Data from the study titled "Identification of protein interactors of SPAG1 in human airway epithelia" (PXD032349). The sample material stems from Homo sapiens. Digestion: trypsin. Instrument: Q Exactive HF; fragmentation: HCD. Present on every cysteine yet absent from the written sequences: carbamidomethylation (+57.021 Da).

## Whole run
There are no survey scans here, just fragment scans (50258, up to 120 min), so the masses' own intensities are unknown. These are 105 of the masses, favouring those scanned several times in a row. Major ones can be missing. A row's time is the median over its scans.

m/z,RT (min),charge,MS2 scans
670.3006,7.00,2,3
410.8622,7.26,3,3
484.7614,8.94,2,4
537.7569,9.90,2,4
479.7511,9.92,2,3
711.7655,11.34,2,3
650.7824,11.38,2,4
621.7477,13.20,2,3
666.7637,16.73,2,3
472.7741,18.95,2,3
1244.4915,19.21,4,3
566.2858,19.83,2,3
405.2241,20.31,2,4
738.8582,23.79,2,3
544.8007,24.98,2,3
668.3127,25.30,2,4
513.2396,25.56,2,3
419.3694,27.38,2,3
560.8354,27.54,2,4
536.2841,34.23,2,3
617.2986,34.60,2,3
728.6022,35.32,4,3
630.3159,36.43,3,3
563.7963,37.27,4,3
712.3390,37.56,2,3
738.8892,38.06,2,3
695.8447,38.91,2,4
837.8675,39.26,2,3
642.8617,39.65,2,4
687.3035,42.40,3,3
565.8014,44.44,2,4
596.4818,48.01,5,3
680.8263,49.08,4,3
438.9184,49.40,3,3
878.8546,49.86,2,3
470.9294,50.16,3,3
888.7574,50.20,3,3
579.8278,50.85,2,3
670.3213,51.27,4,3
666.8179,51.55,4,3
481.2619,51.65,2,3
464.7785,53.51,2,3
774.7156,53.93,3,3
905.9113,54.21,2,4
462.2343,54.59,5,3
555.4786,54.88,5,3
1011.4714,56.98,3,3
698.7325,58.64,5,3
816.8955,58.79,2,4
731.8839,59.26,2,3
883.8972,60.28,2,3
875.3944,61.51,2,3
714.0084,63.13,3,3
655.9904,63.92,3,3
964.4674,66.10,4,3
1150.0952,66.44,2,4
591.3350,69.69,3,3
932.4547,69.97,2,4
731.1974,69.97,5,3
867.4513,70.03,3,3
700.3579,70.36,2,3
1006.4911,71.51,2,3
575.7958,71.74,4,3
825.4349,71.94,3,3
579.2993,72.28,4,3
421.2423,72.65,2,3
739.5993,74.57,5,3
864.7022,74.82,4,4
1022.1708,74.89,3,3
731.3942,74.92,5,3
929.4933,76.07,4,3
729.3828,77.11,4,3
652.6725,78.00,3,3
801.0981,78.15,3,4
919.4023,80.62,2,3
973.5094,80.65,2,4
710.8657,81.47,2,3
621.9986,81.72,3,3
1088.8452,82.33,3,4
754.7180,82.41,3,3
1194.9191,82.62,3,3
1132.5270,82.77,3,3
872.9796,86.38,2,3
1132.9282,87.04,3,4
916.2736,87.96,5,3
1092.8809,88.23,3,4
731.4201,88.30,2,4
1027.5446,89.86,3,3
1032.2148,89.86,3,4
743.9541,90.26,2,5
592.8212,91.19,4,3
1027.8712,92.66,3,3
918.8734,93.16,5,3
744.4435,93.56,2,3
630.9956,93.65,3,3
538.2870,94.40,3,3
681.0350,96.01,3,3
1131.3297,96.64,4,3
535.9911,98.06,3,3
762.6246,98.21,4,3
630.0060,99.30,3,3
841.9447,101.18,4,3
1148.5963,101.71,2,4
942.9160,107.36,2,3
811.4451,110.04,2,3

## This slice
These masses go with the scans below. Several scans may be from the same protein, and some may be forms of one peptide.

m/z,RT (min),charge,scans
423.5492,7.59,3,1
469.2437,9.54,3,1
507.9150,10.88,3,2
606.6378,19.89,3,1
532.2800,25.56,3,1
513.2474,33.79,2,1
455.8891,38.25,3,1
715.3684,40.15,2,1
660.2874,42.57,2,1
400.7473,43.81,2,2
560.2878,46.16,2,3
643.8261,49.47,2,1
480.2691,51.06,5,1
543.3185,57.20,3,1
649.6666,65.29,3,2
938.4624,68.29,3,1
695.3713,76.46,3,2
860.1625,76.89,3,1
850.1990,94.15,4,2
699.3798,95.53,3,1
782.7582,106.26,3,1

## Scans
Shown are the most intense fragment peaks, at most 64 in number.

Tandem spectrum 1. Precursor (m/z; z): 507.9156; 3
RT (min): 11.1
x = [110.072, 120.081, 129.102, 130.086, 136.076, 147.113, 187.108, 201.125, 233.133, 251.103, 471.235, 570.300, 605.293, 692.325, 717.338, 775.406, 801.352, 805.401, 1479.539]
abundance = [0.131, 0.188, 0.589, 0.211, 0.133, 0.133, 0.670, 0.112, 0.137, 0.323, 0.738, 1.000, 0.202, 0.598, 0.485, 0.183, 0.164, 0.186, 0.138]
Suggested sequence: RDQAVM[+15.9949]ISGESGAGK 0.90
Source protein: Unconventional myosin-Ic (MYO1C, O00159)
Interpreted peaks: {"147.113": "y1+", "605.293": "y7+", "692.325": "y8+", "805.401": "y9+", "471.235": "b4+", "570.300": "b5+", "717.338": "b6+", "129.102": "y1-H2O+", "130.086": "y1-NH3+", "187.108": "y2-NH3+", "201.125": "int IS"}

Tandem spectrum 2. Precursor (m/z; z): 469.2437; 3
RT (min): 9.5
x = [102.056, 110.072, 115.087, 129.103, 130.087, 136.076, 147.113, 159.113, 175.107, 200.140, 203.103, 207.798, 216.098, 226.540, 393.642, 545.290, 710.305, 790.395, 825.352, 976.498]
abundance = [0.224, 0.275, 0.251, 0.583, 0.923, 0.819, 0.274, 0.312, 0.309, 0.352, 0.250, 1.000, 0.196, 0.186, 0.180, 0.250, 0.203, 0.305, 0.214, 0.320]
Suggested sequence: TTNLSVEEQKEK 0.90
Source protein: Polypeptide N-acetylgalactosaminyltransferase 3 (GALNT3, Q14435)
Interpreted peaks: {"147.113": "y1+", "790.395": "y6+", "976.498": "y8+", "545.290": "y9++", "203.103": "b2+", "129.103": "y1-H2O+", "130.087": "y1-NH3+", "175.107": "a2+", "102.056": "imm E"}

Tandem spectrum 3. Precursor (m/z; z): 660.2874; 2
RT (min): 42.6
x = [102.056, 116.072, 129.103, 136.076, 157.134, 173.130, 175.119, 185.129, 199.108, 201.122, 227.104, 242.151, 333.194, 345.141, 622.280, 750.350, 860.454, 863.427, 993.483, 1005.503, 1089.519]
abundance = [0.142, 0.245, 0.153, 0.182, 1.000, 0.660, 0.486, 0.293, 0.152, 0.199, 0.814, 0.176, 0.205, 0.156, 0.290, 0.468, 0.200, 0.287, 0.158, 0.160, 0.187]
Suggested sequence: DDPELQTWCR 0.99
Source protein: Polyunsaturated fatty acid lipoxygenase ALOX15 (ALOX15, P16050)
Interpreted peaks: {"175.119": "y1+", "622.280": "y4+", "750.350": "y5+", "863.427": "y6+", "1089.519": "y8+", "102.056": "imm E"}

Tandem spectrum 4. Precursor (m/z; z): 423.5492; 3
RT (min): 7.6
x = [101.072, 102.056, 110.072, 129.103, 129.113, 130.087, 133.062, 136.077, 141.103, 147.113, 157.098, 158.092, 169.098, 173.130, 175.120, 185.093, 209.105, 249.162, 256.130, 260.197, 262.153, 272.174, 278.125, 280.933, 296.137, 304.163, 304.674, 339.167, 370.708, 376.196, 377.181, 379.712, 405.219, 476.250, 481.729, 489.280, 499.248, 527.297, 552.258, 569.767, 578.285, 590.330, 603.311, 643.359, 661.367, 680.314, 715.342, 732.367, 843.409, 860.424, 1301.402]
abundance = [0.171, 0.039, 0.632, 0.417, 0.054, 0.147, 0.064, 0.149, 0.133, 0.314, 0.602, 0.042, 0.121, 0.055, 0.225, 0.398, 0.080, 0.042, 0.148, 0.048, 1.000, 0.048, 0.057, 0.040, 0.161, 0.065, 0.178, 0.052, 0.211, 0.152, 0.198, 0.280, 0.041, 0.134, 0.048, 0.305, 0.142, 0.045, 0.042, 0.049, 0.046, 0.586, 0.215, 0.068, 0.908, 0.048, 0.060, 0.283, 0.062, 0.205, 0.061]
Suggested sequence: ISAHQGAQVDSR 0.99
Source protein: Tight junction protein ZO-3 (TJP3, O95049)
Interpreted peaks: {"175.120": "y1+", "262.153": "y2+", "377.181": "y3+", "476.250": "y4+", "732.367": "y7+", "860.424": "y8+", "499.248": "y9++", "578.285": "y11++", "158.092": "y1-NH3+", "715.342": "y7-NH3+", "843.409": "y8-NH3+", "569.767": "y11-NH3++", "173.130": "a2+", "278.125": "int SAH-H2O", "296.137": "int SAH", "101.072": "imm Q", "110.072": "imm H", "129.113": "imm R"}

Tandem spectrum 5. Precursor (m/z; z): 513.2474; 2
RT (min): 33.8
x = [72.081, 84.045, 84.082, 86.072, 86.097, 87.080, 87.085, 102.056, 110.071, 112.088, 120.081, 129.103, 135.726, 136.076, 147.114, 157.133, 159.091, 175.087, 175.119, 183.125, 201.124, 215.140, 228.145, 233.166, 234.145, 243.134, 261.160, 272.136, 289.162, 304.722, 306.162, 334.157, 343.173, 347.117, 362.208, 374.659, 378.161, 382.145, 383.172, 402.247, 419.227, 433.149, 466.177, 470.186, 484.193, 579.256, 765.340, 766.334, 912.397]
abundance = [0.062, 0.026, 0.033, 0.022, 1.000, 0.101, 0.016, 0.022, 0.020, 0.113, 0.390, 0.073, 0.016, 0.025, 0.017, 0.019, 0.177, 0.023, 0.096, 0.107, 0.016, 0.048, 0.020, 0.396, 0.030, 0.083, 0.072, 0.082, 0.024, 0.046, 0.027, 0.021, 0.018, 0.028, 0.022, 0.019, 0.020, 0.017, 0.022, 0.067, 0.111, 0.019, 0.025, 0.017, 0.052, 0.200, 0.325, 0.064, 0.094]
Suggested sequence: IFWCGQSK 0.99
Source protein: Polyunsaturated fatty acid lipoxygenase ALOX15 (ALOX15, P16050)
Interpreted peaks: {"147.114": "y1+", "234.145": "y2+", "362.208": "y3+", "419.227": "y4+", "579.256": "y5+", "765.340": "y6+", "383.172": "y6++", "912.397": "y7+", "261.160": "b2+", "129.103": "y1-H2O+", "374.659": "y6-NH3++", "233.166": "a2+", "306.162": "int FW-CO", "334.157": "int FW", "347.117": "int WC", "433.149": "int CGQS", "84.045": "imm Q-NH3", "84.082": "imm K-NH3", "86.097": "imm L/I", "120.081": "imm F", "159.091": "imm W"}

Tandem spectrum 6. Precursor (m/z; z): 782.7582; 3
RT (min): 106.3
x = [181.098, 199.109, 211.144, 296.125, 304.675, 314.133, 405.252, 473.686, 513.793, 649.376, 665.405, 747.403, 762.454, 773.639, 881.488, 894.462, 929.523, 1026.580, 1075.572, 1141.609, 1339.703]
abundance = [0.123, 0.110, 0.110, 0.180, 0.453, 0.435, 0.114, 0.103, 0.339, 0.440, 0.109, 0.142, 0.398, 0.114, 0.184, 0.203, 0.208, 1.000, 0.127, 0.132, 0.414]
Suggested sequence: TGSPPPPLFLPTDPPMAWLLAK 0.90
Source protein: Polyunsaturated fatty acid lipoxygenase ALOX15 (ALOX15, P16050)
Interpreted peaks: {"929.523": "y8+", "1026.580": "y9+", "513.793": "y9++", "1141.609": "y10+", "1339.703": "y12+", "747.403": "b8+", "894.462": "b9+", "181.098": "int PT-H2O", "199.109": "int PT", "211.144": "int PL", "296.125": "int PTD-H2O", "314.133": "int PTD", "405.252": "int PPPL", "665.405": "int PPPLFL"}

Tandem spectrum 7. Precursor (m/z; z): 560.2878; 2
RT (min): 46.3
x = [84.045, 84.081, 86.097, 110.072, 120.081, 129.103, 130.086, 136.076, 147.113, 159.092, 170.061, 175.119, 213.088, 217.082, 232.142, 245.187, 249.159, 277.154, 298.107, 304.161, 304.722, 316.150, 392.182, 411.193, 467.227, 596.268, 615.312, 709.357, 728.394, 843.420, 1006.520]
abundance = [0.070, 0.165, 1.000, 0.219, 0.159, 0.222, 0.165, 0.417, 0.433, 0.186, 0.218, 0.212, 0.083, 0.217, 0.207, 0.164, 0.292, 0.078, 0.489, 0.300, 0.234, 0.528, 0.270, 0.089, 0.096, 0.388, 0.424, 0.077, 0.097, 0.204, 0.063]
Suggested sequence: LYDLPVDER 0.99
Source protein: Polyunsaturated fatty acid lipoxygenase ALOX15 (ALOX15, P16050)
Interpreted peaks: {"175.119": "y1+", "304.161": "y2+", "615.312": "y5+", "728.394": "y6+", "843.420": "y7+", "277.154": "b2+", "392.182": "b3+", "249.159": "a2+", "84.045": "imm E-H2O", "86.097": "imm L/I", "136.076": "imm Y"}

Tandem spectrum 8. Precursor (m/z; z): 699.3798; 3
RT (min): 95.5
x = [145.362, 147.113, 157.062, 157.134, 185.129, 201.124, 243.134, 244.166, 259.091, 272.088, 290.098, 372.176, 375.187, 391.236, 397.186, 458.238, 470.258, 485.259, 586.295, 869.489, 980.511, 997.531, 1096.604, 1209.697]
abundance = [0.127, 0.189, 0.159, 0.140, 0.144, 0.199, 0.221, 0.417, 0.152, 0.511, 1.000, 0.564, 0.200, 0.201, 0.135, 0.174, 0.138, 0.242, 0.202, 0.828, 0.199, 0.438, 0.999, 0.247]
Suggested sequence: SSDILEELIVQGIIQSHSK 0.90
Source protein: Stathmin domain-containing protein 1 (STMND1, H3BQB6)
Interpreted peaks: {"147.113": "y1+", "458.238": "y4+", "586.295": "y5+", "869.489": "y8+", "997.531": "y9+", "1096.604": "y10+", "1209.697": "y11+", "290.098": "b3+", "980.511": "y9-NH3+", "157.062": "b2-H2O+", "272.088": "b3-H2O+", "243.134": "int LE", "259.091": "int EE", "372.176": "int LEE", "485.259": "int ILEE"}

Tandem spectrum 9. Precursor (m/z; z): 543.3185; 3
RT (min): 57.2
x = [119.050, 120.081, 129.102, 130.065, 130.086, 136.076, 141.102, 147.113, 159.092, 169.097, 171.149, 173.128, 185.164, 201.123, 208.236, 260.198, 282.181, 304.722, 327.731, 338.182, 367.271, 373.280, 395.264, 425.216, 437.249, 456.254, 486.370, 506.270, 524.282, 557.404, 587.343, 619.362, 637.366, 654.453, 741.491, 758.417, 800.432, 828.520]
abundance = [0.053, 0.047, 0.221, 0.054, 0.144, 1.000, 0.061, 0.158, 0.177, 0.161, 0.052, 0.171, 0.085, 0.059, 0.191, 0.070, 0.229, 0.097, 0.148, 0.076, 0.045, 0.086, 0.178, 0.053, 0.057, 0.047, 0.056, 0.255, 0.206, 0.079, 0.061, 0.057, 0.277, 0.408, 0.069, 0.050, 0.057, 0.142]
Suggested sequence: TVHSVLYSSPAILLK 0.99
Source protein: Polypeptide N-acetylgalactosaminyltransferase 3 (GALNT3, Q14435)
Interpreted peaks: {"147.113": "y1+", "260.198": "y2+", "373.280": "y3+", "486.370": "y4+", "557.404": "y5+", "654.453": "y6+", "327.731": "y6++", "741.491": "y7+", "828.520": "y8+", "201.123": "b2+", "338.182": "b3+", "425.216": "b4+", "524.282": "b5+", "637.366": "b6+", "800.432": "b7+", "129.102": "y1-H2O+", "130.086": "y1-NH3+", "506.270": "b5-H2O+", "619.362": "b6-H2O+", "173.128": "a2+", "141.102": "int PA-CO", "169.097": "int PA", "282.181": "int PAI", "395.264": "int PAIL", "437.249": "int HSVL", "136.076": "imm Y"}

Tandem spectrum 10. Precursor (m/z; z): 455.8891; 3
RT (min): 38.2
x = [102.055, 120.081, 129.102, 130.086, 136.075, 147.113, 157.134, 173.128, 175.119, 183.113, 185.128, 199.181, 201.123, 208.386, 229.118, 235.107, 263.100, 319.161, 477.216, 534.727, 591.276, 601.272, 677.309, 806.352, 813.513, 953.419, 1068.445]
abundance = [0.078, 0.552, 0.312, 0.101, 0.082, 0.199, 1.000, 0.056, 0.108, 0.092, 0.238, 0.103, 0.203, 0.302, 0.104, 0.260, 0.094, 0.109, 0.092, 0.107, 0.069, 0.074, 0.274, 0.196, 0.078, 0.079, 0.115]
Suggested sequence: ALLDFEDKDGDK 0.99
Source protein: Major vault protein (MVP, Q14764)
Interpreted peaks: {"147.113": "y1+", "319.161": "y3+", "677.309": "y6+", "806.352": "y7+", "953.419": "y8+", "477.216": "y8++", "1068.445": "y9+", "534.727": "y9++", "185.128": "b2+", "129.102": "y1-H2O+", "130.086": "y1-NH3+", "601.272": "b11-H2O++", "157.134": "a2+", "201.123": "int LD-CO", "229.118": "int LD", "235.107": "int DF-CO", "263.100": "int DF", "102.055": "imm E", "120.081": "imm F"}

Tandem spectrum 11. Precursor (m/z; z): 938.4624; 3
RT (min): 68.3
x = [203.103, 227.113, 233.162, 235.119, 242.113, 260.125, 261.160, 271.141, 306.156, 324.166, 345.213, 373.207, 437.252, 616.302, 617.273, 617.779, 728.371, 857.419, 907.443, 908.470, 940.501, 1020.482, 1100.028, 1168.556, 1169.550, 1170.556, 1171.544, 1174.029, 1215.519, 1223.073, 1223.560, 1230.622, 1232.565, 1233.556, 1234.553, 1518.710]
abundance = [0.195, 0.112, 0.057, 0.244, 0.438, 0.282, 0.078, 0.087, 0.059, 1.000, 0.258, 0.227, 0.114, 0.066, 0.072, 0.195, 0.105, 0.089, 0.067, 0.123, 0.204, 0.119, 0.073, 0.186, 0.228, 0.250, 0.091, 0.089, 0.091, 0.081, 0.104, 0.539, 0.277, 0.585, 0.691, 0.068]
Suggested sequence: TTGIVMDSGDGVTHIVPIYEGYALPHA 0.90
Source protein: Beta-actin-like protein 2 (ACTBL2, Q562R1)
Interpreted peaks: {"227.113": "y2+", "324.166": "y3+", "437.252": "y4+", "728.371": "y7+", "857.419": "y8+", "1020.482": "y9+", "1230.622": "y11+", "1171.544": "y22++", "203.103": "b2+", "260.125": "b3+", "373.207": "b4+", "1234.553": "b13+", "306.156": "y3-H2O+", "242.113": "b3-H2O+", "345.213": "a4+", "235.119": "int PH"}

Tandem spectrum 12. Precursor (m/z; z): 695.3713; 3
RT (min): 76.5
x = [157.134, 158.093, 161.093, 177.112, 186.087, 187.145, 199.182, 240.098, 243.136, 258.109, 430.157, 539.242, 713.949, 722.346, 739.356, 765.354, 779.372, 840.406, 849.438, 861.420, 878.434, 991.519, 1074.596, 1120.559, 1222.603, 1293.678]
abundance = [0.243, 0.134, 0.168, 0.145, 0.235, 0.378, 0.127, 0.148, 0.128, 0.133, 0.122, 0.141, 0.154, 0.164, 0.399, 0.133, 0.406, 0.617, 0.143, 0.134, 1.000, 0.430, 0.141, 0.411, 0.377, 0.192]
Suggested sequence: ALLNVIHTPDAVTSLCFGR 0.90
Source protein: BBSome complex member BBS1 (BBS1, Q8NFJ9)
Interpreted peaks: {"539.242": "y4+", "739.356": "y6+", "840.406": "y7+", "1222.603": "y11+", "1074.596": "b10+", "158.093": "y1-NH3+", "722.346": "y13-NH3++", "157.134": "a2+"}

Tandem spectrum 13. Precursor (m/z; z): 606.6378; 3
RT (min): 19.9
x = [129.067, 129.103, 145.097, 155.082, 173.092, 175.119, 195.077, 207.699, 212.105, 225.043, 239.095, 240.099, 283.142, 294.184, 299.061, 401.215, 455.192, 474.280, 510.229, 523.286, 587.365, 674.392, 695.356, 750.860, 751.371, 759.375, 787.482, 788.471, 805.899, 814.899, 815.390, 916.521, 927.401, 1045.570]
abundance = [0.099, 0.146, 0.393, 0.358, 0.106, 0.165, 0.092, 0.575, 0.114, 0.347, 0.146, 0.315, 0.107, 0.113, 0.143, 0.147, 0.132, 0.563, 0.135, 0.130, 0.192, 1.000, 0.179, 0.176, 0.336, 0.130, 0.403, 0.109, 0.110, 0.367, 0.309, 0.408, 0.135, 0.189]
Suggested sequence: ATQQNTEEELSLGNKR 0.99
Source protein: Pleckstrin homology domain-containing family S member 1 (PLEKHS1, Q5SXH7)
Interpreted peaks: {"175.119": "y1+", "474.280": "y4+", "587.365": "y5+", "294.184": "y5++", "674.392": "y6+", "787.482": "y7+", "916.521": "y8+", "1045.570": "y9+", "523.286": "y9++", "695.356": "y12++", "759.375": "y13++", "173.092": "b2+", "750.860": "y13-NH3++", "814.899": "y14-NH3++", "155.082": "b2-H2O+", "283.142": "b3-H2O+", "145.097": "a2+"}

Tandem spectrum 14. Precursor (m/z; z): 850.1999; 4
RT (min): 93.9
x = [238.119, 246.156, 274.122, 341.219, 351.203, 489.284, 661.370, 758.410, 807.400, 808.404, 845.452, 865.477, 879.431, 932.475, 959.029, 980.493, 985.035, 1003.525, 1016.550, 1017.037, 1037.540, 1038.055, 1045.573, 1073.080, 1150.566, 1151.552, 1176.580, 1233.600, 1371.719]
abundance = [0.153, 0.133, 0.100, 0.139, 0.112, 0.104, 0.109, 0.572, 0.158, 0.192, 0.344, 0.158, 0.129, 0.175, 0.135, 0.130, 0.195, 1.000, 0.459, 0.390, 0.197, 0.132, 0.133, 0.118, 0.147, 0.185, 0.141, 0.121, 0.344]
Suggested sequence: KYSEFLPSMQSAQGLITQVDKLSEDIDLLK picked at isotope +1 0.60
Source protein: Centromere/kinetochore protein zw10 homolog (ZW10, O43264), if the peptide is right
Interpreted peaks: {"845.452": "y7+", "932.475": "y8+", "1045.573": "y9+", "758.410": "y13++", "865.477": "y15++", "1371.719": "y25++", "1176.580": "b21++", "351.203": "a3+"}

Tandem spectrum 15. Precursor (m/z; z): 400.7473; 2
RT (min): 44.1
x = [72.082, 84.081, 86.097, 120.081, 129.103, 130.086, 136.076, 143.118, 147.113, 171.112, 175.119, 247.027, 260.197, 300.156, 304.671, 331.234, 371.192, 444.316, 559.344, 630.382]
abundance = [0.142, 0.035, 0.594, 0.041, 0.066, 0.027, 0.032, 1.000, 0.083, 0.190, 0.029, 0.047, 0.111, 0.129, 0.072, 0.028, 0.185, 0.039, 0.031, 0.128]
Suggested sequence: GLADLAIK 0.99
Source protein: Polyunsaturated fatty acid lipoxygenase ALOX15 (ALOX15, P16050)
Interpreted peaks: {"147.113": "y1+", "260.197": "y2+", "331.234": "y3+", "444.316": "y4+", "559.344": "y5+", "630.382": "y6+", "171.112": "b2+", "129.103": "y1-H2O+", "130.086": "y1-NH3+", "143.118": "a2+", "300.156": "int LAD", "371.192": "int ADLA", "84.081": "imm K-NH3", "86.097": "imm L/I"}

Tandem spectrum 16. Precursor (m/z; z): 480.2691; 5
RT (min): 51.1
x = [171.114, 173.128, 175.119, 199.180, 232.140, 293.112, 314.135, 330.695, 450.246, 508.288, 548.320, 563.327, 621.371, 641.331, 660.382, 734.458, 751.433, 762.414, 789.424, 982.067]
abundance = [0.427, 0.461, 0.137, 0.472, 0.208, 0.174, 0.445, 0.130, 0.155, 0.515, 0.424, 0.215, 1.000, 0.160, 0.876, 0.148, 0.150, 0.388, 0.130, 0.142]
Suggested sequence: ILSLQNHHIIENNHILYLGR 0.90
Source protein: Protein mono-ADP-ribosyltransferase PARP9 (PARP9, Q8IXQ6)
Interpreted peaks: {"175.119": "y1+", "232.140": "y2+", "508.288": "y4+", "621.371": "y5+", "734.458": "y6+", "789.424": "b7-NH3+", "199.180": "a2+"}

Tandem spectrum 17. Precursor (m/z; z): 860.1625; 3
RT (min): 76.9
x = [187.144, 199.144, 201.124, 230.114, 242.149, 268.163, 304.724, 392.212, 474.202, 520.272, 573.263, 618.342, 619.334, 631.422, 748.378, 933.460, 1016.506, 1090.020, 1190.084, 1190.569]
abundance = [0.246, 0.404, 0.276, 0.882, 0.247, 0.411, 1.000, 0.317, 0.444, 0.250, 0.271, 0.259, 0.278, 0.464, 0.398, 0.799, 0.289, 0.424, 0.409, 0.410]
Suggested sequence: unknown

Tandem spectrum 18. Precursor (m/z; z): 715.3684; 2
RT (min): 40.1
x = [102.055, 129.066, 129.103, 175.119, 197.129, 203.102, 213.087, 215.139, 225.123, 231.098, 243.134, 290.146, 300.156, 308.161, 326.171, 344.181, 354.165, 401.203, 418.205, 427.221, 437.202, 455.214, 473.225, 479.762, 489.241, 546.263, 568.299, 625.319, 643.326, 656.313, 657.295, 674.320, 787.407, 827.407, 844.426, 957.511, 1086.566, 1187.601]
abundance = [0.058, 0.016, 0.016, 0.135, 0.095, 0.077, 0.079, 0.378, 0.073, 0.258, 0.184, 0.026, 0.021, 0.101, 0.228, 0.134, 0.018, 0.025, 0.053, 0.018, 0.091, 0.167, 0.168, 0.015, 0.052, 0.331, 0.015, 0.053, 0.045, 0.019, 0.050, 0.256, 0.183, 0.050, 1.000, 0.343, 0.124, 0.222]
Suggested sequence: EITEIGLQGAQDR 0.99
Source protein: Polyunsaturated fatty acid lipoxygenase ALOX15 (ALOX15, P16050)
Interpreted peaks: {"175.119": "y1+", "290.146": "y2+", "418.205": "y3+", "489.241": "y4+", "546.263": "y5+", "674.320": "y6+", "787.407": "y7+", "844.426": "y8+", "957.511": "y9+", "1187.601": "y11+", "243.134": "b2+", "344.181": "b3+", "473.225": "b4+", "643.326": "b6+", "656.313": "y6-H2O+", "657.295": "y6-NH3+", "827.407": "y8-NH3+", "225.123": "b2-H2O+", "326.171": "b3-H2O+", "455.214": "b4-H2O+", "568.299": "b5-H2O+", "625.319": "b6-H2O+", "102.055": "a1+", "215.139": "a2+", "129.066": "int GA", "203.102": "int TE-CO", "213.087": "int TE-H2O", "231.098": "int TE", "300.156": "int EIG", "401.203": "int TEIG"}

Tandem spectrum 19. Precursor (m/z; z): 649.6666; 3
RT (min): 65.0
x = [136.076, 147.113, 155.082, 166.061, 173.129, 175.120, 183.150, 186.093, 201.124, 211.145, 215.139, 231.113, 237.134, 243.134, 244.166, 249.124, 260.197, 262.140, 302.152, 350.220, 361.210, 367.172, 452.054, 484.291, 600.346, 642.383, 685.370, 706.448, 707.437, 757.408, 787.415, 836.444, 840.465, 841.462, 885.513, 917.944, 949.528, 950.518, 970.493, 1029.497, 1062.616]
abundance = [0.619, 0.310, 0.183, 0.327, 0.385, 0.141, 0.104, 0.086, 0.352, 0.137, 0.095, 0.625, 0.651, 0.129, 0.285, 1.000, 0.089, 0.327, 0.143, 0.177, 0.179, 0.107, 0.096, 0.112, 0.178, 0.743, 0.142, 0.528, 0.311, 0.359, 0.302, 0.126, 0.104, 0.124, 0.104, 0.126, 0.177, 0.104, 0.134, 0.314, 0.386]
Suggested sequence: EFPGFLENQKDPLAVDK 0.99
Source protein: Protein S100-A10 (S100A10, P60903)
Interpreted peaks: {"147.113": "y1+", "262.140": "y2+", "361.210": "y3+", "642.383": "y6+", "757.408": "y7+", "885.513": "y8+", "685.370": "y12++", "787.415": "y14++", "249.124": "a2+", "302.152": "int FPG"}

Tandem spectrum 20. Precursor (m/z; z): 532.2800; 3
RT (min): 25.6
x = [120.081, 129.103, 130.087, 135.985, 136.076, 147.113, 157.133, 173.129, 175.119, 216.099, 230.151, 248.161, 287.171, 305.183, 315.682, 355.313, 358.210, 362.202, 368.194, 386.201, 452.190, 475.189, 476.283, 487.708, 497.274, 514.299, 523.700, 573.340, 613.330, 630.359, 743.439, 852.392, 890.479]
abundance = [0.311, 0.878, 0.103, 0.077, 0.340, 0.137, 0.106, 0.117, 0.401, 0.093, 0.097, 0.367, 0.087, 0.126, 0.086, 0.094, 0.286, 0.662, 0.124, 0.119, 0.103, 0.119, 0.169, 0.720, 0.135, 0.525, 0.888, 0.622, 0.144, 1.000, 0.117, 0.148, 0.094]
Suggested sequence: FKQM[+15.9949]TEAIGPSTIR 0.90
Source protein: Major vault protein (MVP, Q14764)
Interpreted peaks: {"175.119": "y1+", "476.283": "y4+", "573.340": "y5+", "287.171": "y5++", "630.359": "y6+", "315.682": "y6++", "743.439": "y7+", "852.392": "b7+", "613.330": "y6-NH3+", "120.081": "imm F"}

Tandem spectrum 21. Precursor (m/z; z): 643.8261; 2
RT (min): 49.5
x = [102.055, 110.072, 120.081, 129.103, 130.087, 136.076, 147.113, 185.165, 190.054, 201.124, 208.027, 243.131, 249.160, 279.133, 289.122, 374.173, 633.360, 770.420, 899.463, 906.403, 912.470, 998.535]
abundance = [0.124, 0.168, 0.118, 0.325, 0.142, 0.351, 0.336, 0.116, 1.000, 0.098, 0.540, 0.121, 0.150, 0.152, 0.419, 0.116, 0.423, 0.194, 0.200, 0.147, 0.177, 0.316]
Suggested sequence: [+42.0106]-M[+15.9949]VVEHPEFLK 0.99
Source protein: Gelsolin (GSN, P06396)
Interpreted peaks: {"147.113": "y1+", "633.360": "y5+", "770.420": "y6+", "899.463": "y7+", "998.535": "y8+", "190.054": "b1+", "289.122": "b2+", "129.103": "y1-H2O+", "130.087": "y1-NH3+", "374.173": "int PEF", "102.055": "imm E", "110.072": "imm H", "120.081": "imm F"}

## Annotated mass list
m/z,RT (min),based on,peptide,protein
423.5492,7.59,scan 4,ISAHQGAQVDSR,TJP3
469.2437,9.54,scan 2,TTNLSVEEQKEK,GALNT3
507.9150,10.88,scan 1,RDQAVM[+15.9949]ISGESGAGK,MYO1C
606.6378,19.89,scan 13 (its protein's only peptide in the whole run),ATQQNTEEELSLGNKR,PLEKHS1 (rests on one peptide)
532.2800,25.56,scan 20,FKQM[+15.9949]TEAIGPSTIR,MVP
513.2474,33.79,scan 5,IFWCGQSK,ALOX15
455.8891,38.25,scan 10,ALLDFEDKDGDK,MVP
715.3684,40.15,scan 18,EITEIGLQGAQDR,ALOX15
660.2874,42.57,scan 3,DDPELQTWCR,ALOX15
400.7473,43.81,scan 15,GLADLAIK,ALOX15
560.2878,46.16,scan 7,LYDLPVDER,ALOX15
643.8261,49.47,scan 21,[+42.0106]-M[+15.9949]VVEHPEFLK,GSN
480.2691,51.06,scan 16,ILSLQNHHIIENNHILYLGR,PARP9
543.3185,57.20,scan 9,TVHSVLYSSPAILLK,GALNT3
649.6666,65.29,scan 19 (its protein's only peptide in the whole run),EFPGFLENQKDPLAVDK,S100A10 (rests on one peptide)
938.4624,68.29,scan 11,TTGIVMDSGDGVTHIVPIYEGYALPHA,ACTBL2
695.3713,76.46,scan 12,ALLNVIHTPDAVTSLCFGR,BBS1
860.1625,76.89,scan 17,not assigned,-
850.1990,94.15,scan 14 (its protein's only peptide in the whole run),KYSEFLPSMQSAQGLITQVDKLSEDIDLLK picked at isotope +1 (uncertain),"ZW10, if the peptide is right (rests on one peptide)"
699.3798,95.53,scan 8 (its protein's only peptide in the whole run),SSDILEELIVQGIIQSHSK,STMND1 (rests on one peptide)
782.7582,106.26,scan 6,TGSPPPPLFLPTDPPMAWLLAK,ALOX15

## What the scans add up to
- Scans 2 and 9: 2 peptides of Polypeptide N-acetylgalactosaminyltransferase 3 (GALNT3, Q14435). These scans cover residues 130-141 and 204-218 of its 633 residues.
- Scans 3, 5, 6, 7, 15 and 18: 6 peptides of Polyunsaturated fatty acid lipoxygenase ALOX15 (ALOX15, P16050). These scans cover residues 157-165, 181-188, 206-213, 323-344 and 491-513 of its 662 residues.
- Scans 10 and 20: 2 peptides of Major vault protein (MVP, Q14764). These scans cover residues 125-136 and 795-808 of its 893 residues.